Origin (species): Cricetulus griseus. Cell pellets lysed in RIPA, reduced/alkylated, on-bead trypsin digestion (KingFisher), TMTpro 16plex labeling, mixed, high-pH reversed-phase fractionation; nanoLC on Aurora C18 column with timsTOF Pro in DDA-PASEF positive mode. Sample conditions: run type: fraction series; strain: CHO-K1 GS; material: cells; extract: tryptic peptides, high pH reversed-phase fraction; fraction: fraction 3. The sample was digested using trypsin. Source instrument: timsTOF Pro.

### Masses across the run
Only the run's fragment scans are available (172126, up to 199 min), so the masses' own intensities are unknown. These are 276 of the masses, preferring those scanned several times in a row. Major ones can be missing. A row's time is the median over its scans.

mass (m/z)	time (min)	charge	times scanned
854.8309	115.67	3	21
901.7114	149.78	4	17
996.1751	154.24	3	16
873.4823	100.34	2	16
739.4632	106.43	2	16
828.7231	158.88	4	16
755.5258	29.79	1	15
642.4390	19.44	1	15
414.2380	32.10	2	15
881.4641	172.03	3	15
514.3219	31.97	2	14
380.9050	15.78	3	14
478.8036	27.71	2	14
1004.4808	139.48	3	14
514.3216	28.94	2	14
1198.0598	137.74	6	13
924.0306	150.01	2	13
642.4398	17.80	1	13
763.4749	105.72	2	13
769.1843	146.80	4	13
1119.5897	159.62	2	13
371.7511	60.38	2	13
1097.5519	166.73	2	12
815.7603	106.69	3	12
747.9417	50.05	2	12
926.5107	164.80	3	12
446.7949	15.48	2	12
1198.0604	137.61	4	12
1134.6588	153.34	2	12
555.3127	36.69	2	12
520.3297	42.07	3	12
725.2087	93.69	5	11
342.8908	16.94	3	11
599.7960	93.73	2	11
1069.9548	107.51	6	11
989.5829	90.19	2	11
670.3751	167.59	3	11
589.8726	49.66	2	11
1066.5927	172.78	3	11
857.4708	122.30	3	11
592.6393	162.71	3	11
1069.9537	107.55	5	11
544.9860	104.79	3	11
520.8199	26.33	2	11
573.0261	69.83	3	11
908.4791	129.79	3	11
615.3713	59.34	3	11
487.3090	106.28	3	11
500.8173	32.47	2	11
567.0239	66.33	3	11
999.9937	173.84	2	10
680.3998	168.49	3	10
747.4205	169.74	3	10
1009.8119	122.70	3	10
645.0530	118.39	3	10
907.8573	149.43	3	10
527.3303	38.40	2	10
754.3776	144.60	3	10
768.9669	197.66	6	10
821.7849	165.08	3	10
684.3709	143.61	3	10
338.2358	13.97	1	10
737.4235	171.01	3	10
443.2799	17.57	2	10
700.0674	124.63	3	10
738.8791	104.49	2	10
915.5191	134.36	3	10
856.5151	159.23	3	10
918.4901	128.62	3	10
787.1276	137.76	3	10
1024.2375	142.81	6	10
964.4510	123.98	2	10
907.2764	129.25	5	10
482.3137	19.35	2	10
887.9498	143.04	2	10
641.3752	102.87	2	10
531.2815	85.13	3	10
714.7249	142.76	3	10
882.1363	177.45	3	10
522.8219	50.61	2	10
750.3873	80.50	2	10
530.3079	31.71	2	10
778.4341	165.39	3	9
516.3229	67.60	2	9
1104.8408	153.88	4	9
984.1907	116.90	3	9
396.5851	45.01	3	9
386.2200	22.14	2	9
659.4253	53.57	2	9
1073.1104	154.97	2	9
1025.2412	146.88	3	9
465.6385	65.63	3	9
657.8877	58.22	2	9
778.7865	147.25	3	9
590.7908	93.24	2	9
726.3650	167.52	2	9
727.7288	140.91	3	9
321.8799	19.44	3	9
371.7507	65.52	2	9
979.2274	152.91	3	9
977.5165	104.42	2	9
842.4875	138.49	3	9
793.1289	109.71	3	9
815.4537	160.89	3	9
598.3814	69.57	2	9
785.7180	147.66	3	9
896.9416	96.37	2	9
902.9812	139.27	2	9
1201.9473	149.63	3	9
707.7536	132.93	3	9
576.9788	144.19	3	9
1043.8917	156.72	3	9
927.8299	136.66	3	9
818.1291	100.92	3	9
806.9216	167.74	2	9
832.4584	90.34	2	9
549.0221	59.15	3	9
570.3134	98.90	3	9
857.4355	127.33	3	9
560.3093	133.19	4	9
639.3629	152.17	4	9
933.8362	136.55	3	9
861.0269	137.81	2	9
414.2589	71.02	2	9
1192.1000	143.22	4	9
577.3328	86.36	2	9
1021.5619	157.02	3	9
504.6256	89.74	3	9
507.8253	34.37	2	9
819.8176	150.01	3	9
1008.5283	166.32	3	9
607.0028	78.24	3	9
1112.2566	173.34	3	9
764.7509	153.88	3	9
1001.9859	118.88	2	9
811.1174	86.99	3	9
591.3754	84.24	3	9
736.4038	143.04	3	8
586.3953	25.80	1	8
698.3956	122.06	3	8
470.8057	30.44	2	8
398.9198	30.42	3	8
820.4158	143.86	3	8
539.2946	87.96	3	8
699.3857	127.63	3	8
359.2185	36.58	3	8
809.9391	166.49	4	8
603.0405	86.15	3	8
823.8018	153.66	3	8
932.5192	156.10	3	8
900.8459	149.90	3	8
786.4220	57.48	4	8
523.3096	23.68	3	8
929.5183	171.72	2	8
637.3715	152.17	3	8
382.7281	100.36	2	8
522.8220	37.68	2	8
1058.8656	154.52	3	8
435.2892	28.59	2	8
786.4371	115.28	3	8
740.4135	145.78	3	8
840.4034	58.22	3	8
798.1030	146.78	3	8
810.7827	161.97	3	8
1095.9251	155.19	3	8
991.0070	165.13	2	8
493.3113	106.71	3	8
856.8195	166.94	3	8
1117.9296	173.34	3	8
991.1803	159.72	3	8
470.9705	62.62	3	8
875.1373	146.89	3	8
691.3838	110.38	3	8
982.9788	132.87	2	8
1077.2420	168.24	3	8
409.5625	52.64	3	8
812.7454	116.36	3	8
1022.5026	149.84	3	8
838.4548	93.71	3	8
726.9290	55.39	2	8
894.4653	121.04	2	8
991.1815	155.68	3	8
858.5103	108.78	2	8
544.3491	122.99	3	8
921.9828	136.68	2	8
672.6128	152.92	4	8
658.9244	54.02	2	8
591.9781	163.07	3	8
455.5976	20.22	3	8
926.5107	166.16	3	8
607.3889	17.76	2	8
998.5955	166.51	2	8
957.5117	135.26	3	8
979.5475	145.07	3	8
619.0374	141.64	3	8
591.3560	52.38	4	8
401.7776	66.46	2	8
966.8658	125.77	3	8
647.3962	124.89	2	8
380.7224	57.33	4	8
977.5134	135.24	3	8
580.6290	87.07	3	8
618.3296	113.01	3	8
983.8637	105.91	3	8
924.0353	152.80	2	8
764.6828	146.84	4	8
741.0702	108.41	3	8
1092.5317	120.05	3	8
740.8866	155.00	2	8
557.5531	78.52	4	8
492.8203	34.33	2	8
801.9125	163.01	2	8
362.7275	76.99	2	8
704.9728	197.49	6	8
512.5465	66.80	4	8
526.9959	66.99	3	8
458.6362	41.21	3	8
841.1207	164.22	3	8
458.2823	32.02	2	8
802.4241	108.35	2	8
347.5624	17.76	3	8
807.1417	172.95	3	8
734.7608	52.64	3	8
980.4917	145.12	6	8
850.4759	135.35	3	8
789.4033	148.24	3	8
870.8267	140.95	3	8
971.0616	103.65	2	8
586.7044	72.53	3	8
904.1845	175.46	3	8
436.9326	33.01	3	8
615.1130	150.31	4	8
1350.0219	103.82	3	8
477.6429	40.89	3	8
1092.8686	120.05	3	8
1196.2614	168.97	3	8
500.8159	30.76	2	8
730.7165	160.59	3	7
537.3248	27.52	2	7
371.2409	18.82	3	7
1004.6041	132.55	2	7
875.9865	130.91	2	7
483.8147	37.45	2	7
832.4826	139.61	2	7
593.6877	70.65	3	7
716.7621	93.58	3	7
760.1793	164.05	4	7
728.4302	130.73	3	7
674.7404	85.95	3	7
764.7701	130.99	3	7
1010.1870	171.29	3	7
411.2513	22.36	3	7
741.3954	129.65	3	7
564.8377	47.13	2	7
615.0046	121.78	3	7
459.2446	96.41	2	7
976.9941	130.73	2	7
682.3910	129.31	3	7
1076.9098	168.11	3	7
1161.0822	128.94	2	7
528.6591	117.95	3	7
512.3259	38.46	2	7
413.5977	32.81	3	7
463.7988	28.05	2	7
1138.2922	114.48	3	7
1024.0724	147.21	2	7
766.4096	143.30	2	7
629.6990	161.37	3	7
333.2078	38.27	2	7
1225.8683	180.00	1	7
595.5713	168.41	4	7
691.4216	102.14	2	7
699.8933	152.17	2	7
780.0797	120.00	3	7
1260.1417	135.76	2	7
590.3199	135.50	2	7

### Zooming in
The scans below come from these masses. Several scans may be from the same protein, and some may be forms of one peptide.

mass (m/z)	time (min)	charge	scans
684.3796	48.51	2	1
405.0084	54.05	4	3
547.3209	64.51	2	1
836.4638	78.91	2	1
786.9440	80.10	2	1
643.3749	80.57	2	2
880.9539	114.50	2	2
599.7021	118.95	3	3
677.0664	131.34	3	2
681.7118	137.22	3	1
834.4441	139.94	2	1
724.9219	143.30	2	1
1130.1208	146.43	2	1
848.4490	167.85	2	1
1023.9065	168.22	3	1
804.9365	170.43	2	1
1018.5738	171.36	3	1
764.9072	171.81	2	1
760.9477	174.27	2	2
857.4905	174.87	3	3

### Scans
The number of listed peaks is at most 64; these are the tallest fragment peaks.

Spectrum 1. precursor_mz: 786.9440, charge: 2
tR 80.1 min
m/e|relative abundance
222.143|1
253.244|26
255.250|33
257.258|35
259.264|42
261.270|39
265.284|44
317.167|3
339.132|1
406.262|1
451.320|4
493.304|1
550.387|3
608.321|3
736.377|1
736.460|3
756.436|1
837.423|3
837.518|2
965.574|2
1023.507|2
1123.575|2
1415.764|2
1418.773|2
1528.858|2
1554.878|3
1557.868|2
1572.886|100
ID: (tmtpro)-TSDQTWVK(tmtpro) [90%]
Peak labels:
406.262 b(1)
451.320 y(1)
550.387 y(2)
608.321 b(3)
736.377 b(4)
736.460 y(3)
837.423 b(5)
837.518 y(4)
965.574 y(5)
1023.507 b(6)
1572.886 precursor

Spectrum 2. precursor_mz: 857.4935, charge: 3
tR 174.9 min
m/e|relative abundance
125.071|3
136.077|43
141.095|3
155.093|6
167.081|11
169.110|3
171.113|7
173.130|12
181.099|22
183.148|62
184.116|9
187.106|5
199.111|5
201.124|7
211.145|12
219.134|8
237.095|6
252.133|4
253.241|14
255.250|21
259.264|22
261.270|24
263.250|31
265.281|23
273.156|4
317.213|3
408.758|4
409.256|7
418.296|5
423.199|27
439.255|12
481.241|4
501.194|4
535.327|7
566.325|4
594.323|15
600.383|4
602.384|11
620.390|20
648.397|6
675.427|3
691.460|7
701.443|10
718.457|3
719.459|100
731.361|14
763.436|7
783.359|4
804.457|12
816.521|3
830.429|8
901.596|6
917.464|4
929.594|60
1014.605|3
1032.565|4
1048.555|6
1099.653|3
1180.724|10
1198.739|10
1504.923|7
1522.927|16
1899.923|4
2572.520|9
ID: (tmtpro)-ITTVPLPTAPNIPIIDYEVSI [90%]
Peak labels:
136.077 immonium Y
201.124 y(2)-H2O
219.134 y(2)
418.296 b(1)
439.255 int(PIID)
481.241 int(PTAPN)
535.327 int(PNIPI)
594.323 int(PTAPNI)
602.384 b(3)-H2O
620.390 b(3)
701.443 b(4)-H2O
719.459 b(4)
731.361 int(PIIDYE)
816.521 b(5)
929.594 b(6)
1048.555 y(9)
1180.724 b(9)-H2O
1198.739 b(9)
1504.923 b(12)-H2O
1522.927 b(12)

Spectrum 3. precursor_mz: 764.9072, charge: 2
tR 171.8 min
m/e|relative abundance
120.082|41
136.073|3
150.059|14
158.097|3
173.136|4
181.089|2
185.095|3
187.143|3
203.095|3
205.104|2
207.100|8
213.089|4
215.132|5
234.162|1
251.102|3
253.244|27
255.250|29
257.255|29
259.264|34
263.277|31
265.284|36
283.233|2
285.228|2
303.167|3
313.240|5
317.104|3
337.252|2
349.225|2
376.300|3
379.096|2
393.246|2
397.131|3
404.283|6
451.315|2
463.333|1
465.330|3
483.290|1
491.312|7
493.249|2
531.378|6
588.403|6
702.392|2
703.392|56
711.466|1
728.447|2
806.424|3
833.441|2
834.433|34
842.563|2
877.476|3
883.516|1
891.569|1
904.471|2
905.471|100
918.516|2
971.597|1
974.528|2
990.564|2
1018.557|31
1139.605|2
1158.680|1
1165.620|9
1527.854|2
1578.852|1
ID: (tmtpro)-VSPDMAIFITM [99%]
Peak labels:
120.082 immonium F
150.059 y(1)
251.102 y(2)
404.283 b(1)
491.312 b(2)
493.249 y(4)-H2O
703.392 b(4)
834.433 b(5)
877.476 a(6)
905.471 b(6)
990.564 a(7)
1018.557 b(7)
1165.620 b(8)

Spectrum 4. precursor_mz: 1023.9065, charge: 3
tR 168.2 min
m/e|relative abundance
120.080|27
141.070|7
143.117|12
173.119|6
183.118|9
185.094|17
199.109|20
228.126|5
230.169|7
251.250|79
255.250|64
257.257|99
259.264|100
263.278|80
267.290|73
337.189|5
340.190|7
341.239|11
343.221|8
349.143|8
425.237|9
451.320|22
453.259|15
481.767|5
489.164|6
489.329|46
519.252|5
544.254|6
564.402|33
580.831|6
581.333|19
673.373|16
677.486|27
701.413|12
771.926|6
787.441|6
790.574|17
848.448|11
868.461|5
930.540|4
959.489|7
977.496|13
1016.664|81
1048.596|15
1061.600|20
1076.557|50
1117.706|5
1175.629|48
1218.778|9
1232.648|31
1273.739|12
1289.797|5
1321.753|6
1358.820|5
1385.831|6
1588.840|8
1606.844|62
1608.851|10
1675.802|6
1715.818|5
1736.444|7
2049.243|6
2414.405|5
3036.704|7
ID: (tmtpro)-ALPDM(ox)EVVGLNFSSATTPELLLK(tmtpro) [99%]
Peak labels:
120.080 immonium F
451.320 y(1)
489.164 int(PDM(ox)E)
489.329 b(2)
564.402 y(2)
677.486 y(3)
701.413 b(4)
790.574 y(4)
848.448 b(5)
959.489 b(6)-H2O
977.496 b(6)
1016.664 y(6)
1076.557 b(7)
1117.706 y(7)
1175.629 b(8)
1232.648 b(9)
1289.797 y(9)
1358.820 y(10)-H2O
1588.840 b(12)-H2O
1606.844 b(12)

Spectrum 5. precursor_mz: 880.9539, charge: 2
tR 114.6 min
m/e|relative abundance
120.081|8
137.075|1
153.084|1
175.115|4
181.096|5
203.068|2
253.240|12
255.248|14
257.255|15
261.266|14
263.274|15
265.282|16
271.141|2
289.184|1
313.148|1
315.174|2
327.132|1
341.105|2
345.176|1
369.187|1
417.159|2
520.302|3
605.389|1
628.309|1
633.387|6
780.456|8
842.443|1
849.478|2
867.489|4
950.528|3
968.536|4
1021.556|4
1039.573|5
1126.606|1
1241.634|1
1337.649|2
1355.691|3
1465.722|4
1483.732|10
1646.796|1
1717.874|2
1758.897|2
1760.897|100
ID: (tmtpro)-C(cam)YLTMTQALEAR [60%] / something unlisted [40%]
Peak labels:
628.309 b(2)
842.443 b(4)
1760.897 precursor

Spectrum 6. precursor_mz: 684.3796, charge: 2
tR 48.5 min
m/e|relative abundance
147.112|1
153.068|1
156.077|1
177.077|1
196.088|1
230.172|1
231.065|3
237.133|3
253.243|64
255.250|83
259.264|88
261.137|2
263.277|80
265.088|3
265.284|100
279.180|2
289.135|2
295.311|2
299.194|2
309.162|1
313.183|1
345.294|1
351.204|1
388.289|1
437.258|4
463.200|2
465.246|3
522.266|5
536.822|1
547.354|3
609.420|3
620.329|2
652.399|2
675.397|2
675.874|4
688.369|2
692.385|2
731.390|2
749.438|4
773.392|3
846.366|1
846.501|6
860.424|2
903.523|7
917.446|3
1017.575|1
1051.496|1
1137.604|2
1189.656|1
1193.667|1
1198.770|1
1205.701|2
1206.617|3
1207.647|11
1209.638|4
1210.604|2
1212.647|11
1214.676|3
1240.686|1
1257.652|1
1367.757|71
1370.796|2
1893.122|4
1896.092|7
ID: (tmtpro)-C(cam)GPPGSGK(tmtpro) [90%]
Peak labels:
465.246 b(1)
522.266 b(2)
652.399 y(4)
675.874 precursor-NH3 2+
749.438 y(5)
773.392 b(5)
846.501 y(6)
860.424 b(6)
903.523 y(7)
917.446 b(7)
1367.757 precursor

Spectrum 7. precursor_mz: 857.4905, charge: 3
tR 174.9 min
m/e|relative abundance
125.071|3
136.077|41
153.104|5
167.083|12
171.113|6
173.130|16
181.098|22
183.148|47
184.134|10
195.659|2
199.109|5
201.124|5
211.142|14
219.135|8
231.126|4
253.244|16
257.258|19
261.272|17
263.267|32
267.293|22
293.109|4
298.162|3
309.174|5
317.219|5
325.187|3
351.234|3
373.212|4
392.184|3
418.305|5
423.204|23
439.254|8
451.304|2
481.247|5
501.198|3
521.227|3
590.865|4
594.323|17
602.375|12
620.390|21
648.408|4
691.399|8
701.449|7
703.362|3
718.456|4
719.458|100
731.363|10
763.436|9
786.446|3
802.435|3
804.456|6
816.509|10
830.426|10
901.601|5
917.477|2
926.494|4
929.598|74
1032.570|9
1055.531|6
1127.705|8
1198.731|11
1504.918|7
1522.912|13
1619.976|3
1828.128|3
Same precursor as scan 2 and at about the same time. Recurring here: that scan's b(1), b(3), b(4), b(5), b(6), b(9), b(12) and y(2).
ID: (tmtpro)-ITTVPLPTAPNIPIIDYEVSI [99%]
Peak labels:
136.077 immonium Y
171.113 int(PT-CO)
181.098 int(PT-H2O)
183.148 int(PL-CO)
199.109 int(PT)
201.124 y(2)-H2O
211.142 int(PL)
219.135 y(2)
325.187 int(PNI)
392.184 int(IDY)
418.305 b(1)
439.254 int(PIID)
521.227 int(IDYE)
594.323 int(PTAPNI)
602.375 b(3)-H2O
620.390 b(3)
648.408 int(PNIPII)
701.449 b(4)-H2O
719.458 b(4)
731.363 int(PIIDYE)
816.509 b(5)
901.601 a(6)
929.598 b(6)
1127.705 b(8)
1198.731 b(9)
1504.918 b(12)-H2O
1522.912 b(12)
1619.976 b(13)
1828.128 b(15)-H2O

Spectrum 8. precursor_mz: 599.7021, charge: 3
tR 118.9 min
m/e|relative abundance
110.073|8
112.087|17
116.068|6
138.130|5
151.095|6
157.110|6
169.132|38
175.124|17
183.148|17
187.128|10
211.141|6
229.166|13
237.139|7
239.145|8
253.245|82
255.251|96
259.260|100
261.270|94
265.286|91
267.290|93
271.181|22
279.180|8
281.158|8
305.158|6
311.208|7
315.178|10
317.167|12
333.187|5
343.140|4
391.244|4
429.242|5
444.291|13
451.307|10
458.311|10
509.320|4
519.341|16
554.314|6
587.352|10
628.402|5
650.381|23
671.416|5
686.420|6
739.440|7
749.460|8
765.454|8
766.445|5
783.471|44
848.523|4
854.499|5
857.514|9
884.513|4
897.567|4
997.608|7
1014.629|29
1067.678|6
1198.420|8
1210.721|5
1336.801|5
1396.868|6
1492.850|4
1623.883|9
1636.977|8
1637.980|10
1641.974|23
ID: (tmtpro)-RPLETLPVEGLIR [90%]
Peak labels:
112.087 immonium R-NH3
157.110 y(1)-H2O
271.181 y(2)-NH3
458.311 y(4)
587.352 y(5)
686.420 y(6)
766.445 y(7)-NH3
783.471 y(7)
884.513 b(5)-NH3
997.608 y(9)
1014.629 b(6)
1336.801 y(12)

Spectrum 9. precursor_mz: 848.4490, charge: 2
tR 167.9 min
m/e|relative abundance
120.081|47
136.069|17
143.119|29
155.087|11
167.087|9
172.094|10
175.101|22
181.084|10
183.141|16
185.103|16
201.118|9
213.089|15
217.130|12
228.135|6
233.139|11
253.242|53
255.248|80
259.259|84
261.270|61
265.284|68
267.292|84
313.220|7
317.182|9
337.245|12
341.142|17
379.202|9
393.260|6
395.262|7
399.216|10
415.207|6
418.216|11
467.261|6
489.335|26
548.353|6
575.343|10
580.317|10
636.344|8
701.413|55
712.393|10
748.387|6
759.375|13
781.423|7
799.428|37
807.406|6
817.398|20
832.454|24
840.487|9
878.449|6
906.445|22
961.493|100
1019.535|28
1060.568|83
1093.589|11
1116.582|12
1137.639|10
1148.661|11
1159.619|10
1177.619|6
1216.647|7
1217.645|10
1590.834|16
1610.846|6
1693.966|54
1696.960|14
ID: (tmtpro)-ALPDMEVVGLNFS [99%]
Peak labels:
120.081 immonium F
489.335 b(2)
636.344 y(6)
701.413 b(4)
832.454 b(5)
961.493 b(6)
1060.568 b(7)
1159.619 b(8)
1216.647 b(9)
1217.645 b(9) 13C
1590.834 b(12)

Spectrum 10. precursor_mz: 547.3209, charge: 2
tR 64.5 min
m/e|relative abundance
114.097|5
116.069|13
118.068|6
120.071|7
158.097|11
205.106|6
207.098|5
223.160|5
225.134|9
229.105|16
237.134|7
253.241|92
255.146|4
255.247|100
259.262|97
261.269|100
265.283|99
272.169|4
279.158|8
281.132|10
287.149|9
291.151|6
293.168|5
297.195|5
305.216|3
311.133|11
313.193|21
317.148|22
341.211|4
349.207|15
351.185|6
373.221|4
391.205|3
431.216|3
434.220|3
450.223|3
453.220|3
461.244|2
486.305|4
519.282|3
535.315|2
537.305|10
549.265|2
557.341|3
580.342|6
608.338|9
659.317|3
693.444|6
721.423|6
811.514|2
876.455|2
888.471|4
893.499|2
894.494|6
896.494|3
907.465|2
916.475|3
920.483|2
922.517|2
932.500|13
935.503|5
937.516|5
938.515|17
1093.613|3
ID: (tmtpro)-TMAITPR [90%]
Peak labels:
255.146 y(2)-NH3
272.169 y(2)
305.216 intact tag
373.221 y(3)
486.305 y(4)
519.282 b(2)-H2O
537.305 b(2)
557.341 y(5)
580.342 a(3)
608.338 b(3)
721.423 b(4)

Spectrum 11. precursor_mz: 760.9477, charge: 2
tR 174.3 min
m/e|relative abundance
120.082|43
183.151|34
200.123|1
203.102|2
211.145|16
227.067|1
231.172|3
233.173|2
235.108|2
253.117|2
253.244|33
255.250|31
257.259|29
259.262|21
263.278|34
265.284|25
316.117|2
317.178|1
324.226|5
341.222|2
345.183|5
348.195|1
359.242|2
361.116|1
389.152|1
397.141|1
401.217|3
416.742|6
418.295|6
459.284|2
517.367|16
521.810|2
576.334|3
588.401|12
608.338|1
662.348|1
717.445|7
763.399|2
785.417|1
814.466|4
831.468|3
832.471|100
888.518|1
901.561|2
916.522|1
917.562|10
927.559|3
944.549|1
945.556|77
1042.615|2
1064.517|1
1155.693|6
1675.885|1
ID: (tmtpro)-LVAEDIPLLFS [99%]
Peak labels:
120.082 immonium F
211.145 int(IP)
235.108 y(2)-H2O
253.117 y(2)
324.226 int(IPL)
348.195 y(3)-H2O
418.295 b(1)
517.367 b(2)
576.334 y(5)
588.401 b(3)
717.445 b(4)
814.466 b(5)-H2O
832.471 b(5)
917.562 a(6)
927.559 b(6)-H2O
945.556 b(6)
1042.615 b(7)
1155.693 b(8)

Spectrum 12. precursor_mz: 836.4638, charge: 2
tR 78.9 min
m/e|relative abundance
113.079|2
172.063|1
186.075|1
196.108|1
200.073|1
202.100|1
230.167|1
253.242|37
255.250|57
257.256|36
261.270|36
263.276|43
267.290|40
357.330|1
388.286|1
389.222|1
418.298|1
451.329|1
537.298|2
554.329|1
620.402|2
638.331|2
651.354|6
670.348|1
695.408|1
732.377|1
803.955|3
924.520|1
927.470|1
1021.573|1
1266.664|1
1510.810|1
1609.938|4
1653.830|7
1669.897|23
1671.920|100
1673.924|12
ID: (tmtpro)-TMNPSSEGLK(tmtpro) [60%] / something unlisted [40%]
Peak labels:
537.298 b(2)
651.354 b(3)
924.520 y(6)
1021.573 y(7)
1266.664 y(9)

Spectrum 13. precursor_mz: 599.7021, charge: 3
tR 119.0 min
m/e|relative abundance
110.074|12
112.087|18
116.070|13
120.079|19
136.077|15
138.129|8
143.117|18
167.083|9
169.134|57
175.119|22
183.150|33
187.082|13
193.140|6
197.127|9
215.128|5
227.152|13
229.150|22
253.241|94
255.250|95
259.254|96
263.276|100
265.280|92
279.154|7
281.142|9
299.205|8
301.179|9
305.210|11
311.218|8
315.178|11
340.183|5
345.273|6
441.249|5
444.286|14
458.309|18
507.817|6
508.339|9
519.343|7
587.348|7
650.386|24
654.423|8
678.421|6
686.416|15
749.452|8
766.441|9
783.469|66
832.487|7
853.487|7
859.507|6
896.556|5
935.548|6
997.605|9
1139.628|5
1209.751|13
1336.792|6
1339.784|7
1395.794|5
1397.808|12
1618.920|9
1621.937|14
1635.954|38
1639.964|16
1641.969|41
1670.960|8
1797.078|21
Same precursor as scan 8 and at about the same time. The peaks in common include scan 8's y(4), y(5), y(6), y(7), y(9) and y(12).
ID: (tmtpro)-RPLETLPVEGLIR [90%]
Peak labels:
112.087 immonium R-NH3
175.119 y(1)
458.309 y(4)
507.817 b(6) 2+
587.348 y(5)
654.423 b(3)-NH3
686.416 y(6)
766.441 y(7)-NH3
783.469 y(7)
896.556 y(8)
997.605 y(9)
1336.792 y(12)
1339.784 b(9)

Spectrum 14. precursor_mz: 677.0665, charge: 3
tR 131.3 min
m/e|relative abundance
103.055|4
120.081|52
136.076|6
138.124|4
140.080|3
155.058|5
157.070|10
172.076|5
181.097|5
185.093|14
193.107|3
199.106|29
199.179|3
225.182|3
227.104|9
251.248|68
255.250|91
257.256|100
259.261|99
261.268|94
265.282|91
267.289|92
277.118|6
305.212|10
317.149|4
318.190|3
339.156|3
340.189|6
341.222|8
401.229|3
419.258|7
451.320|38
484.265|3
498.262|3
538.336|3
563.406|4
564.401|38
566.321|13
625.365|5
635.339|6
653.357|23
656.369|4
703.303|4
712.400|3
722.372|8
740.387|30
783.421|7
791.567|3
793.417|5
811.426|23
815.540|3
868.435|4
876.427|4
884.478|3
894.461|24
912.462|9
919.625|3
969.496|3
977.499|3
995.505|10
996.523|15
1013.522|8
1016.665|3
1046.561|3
Relative to scan 4, the neutral mass is about 1040.52 Da lighter. The peaks in common include that scan's y(1), y(2) and y(6). Moved by the same mass: that scan's b(12) to 566.321 (b(2) here).
ID: (tmtpro)-NFSSATTPELLLK(tmtpro) [99%]
Peak labels:
120.081 immonium F
305.212 intact tag
340.189 int(PEL)
419.258 b(1)
451.320 y(1)
538.336 a(2)
564.401 y(2)
566.321 b(2)
625.365 a(3)
635.339 b(3)-H2O
653.357 b(3)
722.372 b(4)-H2O
740.387 b(4)
793.417 b(5)-H2O
811.426 b(5)
884.478 a(6)
894.461 b(6)-H2O
912.462 b(6)
919.625 y(5)
995.505 b(7)-H2O
1013.522 b(7)
1016.665 y(6)

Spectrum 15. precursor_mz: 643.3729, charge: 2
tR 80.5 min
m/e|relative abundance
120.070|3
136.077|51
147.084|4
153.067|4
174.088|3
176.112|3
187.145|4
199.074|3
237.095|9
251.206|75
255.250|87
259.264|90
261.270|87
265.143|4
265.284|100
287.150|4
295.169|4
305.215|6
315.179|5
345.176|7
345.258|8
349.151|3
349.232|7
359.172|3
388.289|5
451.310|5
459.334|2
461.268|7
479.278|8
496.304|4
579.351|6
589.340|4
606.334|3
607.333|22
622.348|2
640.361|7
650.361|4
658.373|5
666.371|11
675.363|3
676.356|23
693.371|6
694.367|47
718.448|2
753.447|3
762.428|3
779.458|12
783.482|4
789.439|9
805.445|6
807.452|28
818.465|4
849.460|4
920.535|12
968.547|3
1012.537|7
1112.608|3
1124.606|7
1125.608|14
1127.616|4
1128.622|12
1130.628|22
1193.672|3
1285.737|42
ID: (tmtpro)-YATLATVSR [25%] / something unlisted [75%]
Peak labels:
136.077 immonium Y
305.215 intact tag
315.179 y(6)-NH3 2+
622.348 b(3)-H2O
640.361 b(3)
753.447 b(4)
818.465 y(8)
1285.737 precursor

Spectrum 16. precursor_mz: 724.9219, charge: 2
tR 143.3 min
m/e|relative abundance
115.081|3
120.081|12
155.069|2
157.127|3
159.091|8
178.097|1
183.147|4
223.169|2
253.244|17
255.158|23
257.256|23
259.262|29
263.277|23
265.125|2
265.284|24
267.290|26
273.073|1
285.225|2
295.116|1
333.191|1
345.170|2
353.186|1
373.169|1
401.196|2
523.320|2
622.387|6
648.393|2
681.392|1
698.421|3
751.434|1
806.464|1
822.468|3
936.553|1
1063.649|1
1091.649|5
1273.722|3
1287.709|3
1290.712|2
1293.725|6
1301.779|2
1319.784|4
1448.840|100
ID: (tmtpro)-GIFEALRPLE [80%] / something unlisted [20%]
Peak labels:
120.081 immonium F
622.387 b(3)
681.392 y(6)-NH3
698.421 y(6)
751.434 b(4)
822.468 b(5)
1091.649 b(7)
1301.779 b(9)
1448.840 precursor

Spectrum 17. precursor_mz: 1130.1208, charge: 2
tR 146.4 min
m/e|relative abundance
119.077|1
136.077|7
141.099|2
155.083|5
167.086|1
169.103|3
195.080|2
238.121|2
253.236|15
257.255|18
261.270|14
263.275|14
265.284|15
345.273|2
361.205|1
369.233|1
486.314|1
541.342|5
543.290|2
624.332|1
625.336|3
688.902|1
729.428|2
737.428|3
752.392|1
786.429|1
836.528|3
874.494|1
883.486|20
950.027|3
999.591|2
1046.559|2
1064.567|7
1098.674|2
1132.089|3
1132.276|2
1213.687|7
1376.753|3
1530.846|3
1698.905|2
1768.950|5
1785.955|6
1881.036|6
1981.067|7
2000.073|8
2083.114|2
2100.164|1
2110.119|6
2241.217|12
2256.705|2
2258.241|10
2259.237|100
ID: (tmtpro)-HVPVVYVDYPGPASLTQI [99%]
Peak labels:
136.077 immonium Y
361.205 y(3)
541.342 b(2)
729.428 y(7)
786.429 y(8)
836.528 b(5)
883.486 y(9)
950.027 b(15) 2+
999.591 b(6)
1046.559 y(10)
1064.567 b(17) 2+
1098.674 b(7)
1213.687 b(8)
1376.753 b(9)
1530.846 b(11)
1698.905 b(13)
1785.955 b(14)
1881.036 b(15)-H2O
2000.073 b(16)
2110.119 b(17)-H2O
2259.237 precursor

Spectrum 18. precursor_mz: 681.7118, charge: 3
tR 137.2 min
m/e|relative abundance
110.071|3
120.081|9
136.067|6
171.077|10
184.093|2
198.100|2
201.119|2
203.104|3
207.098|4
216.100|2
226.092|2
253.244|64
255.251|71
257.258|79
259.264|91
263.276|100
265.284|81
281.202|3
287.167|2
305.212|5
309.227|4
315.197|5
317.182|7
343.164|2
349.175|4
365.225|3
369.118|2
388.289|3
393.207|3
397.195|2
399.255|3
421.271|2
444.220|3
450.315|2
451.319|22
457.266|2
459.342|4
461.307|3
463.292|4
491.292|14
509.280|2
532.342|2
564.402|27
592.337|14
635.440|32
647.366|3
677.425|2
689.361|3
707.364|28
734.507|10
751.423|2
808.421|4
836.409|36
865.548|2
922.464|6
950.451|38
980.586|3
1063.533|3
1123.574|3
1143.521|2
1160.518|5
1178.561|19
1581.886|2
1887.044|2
ID: (tmtpro)-WTDENIDMVALK(tmtpro) [90%]
Peak labels:
305.212 intact tag
451.319 y(1)
491.292 b(1)
564.402 y(2)
592.337 b(2)
635.440 y(3)
689.361 b(3)-H2O
707.364 b(3)
734.507 y(4)
836.409 b(4)
865.548 y(5)
950.451 b(5)
1063.533 b(6)
1178.561 b(7)

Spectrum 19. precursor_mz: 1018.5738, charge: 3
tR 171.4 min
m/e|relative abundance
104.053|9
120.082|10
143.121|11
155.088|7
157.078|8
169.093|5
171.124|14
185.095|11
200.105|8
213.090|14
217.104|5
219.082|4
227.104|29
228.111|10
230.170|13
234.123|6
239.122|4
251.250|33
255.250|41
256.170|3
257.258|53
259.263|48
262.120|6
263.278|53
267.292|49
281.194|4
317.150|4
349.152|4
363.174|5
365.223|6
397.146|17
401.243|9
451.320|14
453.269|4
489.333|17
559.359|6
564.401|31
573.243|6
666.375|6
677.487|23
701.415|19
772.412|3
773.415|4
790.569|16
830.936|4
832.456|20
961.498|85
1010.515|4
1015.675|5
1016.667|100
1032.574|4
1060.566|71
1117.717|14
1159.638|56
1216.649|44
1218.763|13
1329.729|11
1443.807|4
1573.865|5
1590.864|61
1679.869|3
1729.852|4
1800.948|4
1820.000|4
Relative to scan 4, this peptide measures about 16.00 Da lighter. The peaks in common include that scan's b(2), b(4), y(1), y(2), y(3), y(4), y(6) and y(7). Shifted by that mass: that scan's b(5) to 832.456, b(6) to 961.498, b(7) to 1060.566, b(8) to 1159.638, b(9) to 1216.649.
ID: (tmtpro)-ALPDMEVVGLNFSSATTPELLLK(tmtpro) [99%]
Peak labels:
104.053 immonium M
120.082 immonium F
227.104 int(PE)
234.123 int(NF-CO)
262.120 int(NF)
349.152 int(NFS)
451.320 y(1)
453.269 int(PELL)
489.333 b(2)
559.359 y(7) 2+
564.401 y(2)
677.487 y(3)
701.415 b(4)
790.569 y(4)
832.456 b(5)
961.498 b(6)
1016.667 y(6)
1032.574 a(7)
1060.566 b(7)
1117.717 y(7)
1159.638 b(8)
1216.649 b(9)
1218.763 y(8)
1329.729 b(10)
1590.864 b(12)

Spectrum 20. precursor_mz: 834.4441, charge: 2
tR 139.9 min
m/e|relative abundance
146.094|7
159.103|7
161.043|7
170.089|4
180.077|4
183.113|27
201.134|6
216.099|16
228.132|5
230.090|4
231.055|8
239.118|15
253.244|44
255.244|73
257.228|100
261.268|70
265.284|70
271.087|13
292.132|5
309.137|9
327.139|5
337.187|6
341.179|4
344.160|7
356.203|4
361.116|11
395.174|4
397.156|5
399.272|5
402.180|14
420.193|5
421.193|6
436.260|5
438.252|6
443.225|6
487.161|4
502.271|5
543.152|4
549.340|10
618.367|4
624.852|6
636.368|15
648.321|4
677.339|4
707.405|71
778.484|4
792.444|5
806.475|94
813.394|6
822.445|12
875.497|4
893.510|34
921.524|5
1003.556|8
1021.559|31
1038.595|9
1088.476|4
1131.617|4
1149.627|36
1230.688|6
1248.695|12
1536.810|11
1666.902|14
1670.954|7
ID: (tmtpro)-MLSAVSQQVQC(cam)I [99%]
Peak labels:
292.132 y(2)
402.180 y(3)-H2O
420.193 y(3)
436.260 b(1)
443.225 int(VSQQ)
549.340 b(2)
618.367 b(3)-H2O
636.368 b(3)
707.405 b(4)
778.484 a(5)
806.475 b(5)
875.497 b(6)-H2O
893.510 b(6)
1003.556 b(7)-H2O
1021.559 b(7)
1131.617 b(8)-H2O
1149.627 b(8)
1230.688 b(9)-H2O
1248.695 b(9)
1536.810 b(11)

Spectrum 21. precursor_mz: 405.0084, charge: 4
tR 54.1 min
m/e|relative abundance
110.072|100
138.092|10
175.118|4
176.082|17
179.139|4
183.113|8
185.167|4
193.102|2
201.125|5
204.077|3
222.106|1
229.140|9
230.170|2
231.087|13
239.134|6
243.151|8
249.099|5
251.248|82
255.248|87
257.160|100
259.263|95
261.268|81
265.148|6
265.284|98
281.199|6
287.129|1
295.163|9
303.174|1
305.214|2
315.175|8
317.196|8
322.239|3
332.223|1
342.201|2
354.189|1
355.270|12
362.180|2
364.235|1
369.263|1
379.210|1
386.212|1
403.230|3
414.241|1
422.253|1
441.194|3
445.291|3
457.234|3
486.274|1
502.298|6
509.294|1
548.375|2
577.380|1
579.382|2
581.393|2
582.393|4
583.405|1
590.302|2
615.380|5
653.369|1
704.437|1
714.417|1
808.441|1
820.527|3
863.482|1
ID: (tmtpro)-K(tmtpro)QHLVEVR [60%] / something unlisted [40%]
Peak labels:
110.072 immonium H
175.118 y(1)
257.160 y(2)-NH3
305.214 intact tag
342.201 int(LVE)
369.263 b(1) 2+
379.210 int(QHL)
403.230 y(3)
502.298 y(4)
615.380 y(5)
863.482 y(7)-NH3

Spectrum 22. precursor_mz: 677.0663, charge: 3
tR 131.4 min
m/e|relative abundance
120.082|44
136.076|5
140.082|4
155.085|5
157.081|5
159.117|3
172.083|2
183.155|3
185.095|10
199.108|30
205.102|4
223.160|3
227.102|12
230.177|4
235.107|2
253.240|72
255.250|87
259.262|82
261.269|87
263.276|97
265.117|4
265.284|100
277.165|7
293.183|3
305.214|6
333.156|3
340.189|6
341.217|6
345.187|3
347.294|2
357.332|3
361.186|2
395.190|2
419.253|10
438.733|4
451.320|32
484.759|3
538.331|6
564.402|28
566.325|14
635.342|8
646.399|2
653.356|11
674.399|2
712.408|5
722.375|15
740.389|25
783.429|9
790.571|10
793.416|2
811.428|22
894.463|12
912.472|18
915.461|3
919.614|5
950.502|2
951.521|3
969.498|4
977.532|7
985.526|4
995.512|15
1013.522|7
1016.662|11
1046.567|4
The same precursor as scan 14 and at about the same time. Shared peaks include scan 14's b(4), b(5), b(6), b(7), y(1), y(2), y(5) and y(6).
ID: (tmtpro)-NFSSATTPELLLK(tmtpro) [99%]
Peak labels:
120.082 immonium F
305.214 intact tag
340.189 int(PEL)
419.253 b(1)
451.320 y(1)
538.331 a(2)
564.402 y(2)
566.325 b(2)
635.342 b(3)-H2O
653.356 b(3)
722.375 b(4)-H2O
740.389 b(4)
783.429 a(5)
790.571 y(4)
793.416 b(5)-H2O
811.428 b(5)
894.463 b(6)-H2O
912.472 b(6)
919.614 y(5)
985.526 a(7)
995.512 b(7)-H2O
1013.522 b(7)
1016.662 y(6)

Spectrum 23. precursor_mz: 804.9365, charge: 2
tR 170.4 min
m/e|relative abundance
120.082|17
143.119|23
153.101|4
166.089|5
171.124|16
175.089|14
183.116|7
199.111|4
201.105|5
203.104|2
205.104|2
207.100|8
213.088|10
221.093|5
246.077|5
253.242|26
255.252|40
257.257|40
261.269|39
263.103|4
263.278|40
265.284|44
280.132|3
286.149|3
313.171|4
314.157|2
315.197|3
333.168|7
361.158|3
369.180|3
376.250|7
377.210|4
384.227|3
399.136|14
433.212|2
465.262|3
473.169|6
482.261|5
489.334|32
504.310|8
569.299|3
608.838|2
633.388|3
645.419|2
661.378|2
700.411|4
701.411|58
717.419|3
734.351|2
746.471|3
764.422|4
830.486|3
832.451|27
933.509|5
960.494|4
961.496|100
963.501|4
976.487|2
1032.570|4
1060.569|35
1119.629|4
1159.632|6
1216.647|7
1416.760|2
Against scan 9, the neutral mass is about 87.02 Da lighter. The peaks in common include that scan's b(2), b(4), b(5), b(6), b(7), b(8) and b(9).
ID: (tmtpro)-ALPDMEVVGLNF [99%]
Peak labels:
120.082 immonium F
166.089 y(1)
263.103 y(2)-NH3
280.132 y(2)
376.250 b(1)
433.212 y(4)-NH3
473.169 int(PDME)
489.334 b(2)
701.411 b(4)
832.451 b(5)
961.496 b(6)
1032.570 a(7)
1060.569 b(7)
1159.632 b(8)
1216.647 b(9)

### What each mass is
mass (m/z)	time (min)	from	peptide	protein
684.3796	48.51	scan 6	(tmtpro)-C(cam)GPPGSGK(tmtpro)	Dync1h1
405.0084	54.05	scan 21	(tmtpro)-K(tmtpro)QHLVEVR (uncertain)	Dync1h1, if the peptide is right
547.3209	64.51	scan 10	(tmtpro)-TMAITPR	Dync1h1
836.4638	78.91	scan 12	(tmtpro)-TMNPSSEGLK(tmtpro) (uncertain)	Dync1h1, if the peptide is right
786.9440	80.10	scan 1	(tmtpro)-TSDQTWVK(tmtpro)	Dync1h1
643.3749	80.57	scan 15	(tmtpro)-YATLATVSR (only a guess)	Dync1h1, if the peptide is right
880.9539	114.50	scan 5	(tmtpro)-C(cam)YLTMTQALEAR (uncertain)	Dync1h1, if the peptide is right
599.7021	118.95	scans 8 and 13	(tmtpro)-RPLETLPVEGLIR	Dync1h1
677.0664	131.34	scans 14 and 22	(tmtpro)-NFSSATTPELLLK(tmtpro)	Dync1h1
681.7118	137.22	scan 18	(tmtpro)-WTDENIDMVALK(tmtpro)	Dync1h1
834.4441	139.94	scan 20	(tmtpro)-MLSAVSQQVQC(cam)I	Dync1h1
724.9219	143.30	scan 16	(tmtpro)-GIFEALRPLE (uncertain)	Dync1h1, if the peptide is right
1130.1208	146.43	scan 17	(tmtpro)-HVPVVYVDYPGPASLTQI	Dync1h1
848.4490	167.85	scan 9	(tmtpro)-ALPDMEVVGLNFS	Dync1h1
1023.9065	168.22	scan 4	(tmtpro)-ALPDM(ox)EVVGLNFSSATTPELLLK(tmtpro)	Dync1h1
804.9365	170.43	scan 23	(tmtpro)-ALPDMEVVGLNF	Dync1h1
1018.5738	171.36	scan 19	(tmtpro)-ALPDMEVVGLNFSSATTPELLLK(tmtpro)	Dync1h1
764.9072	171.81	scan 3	(tmtpro)-VSPDMAIFITM	Dync1h1
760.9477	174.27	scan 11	(tmtpro)-LVAEDIPLLFS	Dync1h1
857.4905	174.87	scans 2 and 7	(tmtpro)-ITTVPLPTAPNIPIIDYEVSI	Dync1h1

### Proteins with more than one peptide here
- Scans 1, 2, 3, 4, 6, 7, 8, 9, 10, 11, 13, 14, 17, 18, 19, 20, 22 and 23: 14 peptides of Cytoplasmic dynein 1 heavy chain 1 (Dync1h1, A0A8C2QIZ6). These scans cover residues 1971-1982, 2012-2022, 2153-2163, 2525-2545, 2598-2605, 2615-2637, 2699-2706, 2734-2751, 2815-2827, 2849-2860 and 3172-3178 of its 4650 residues. Scans 5, 12, 15, 16 and 21 may belong here too.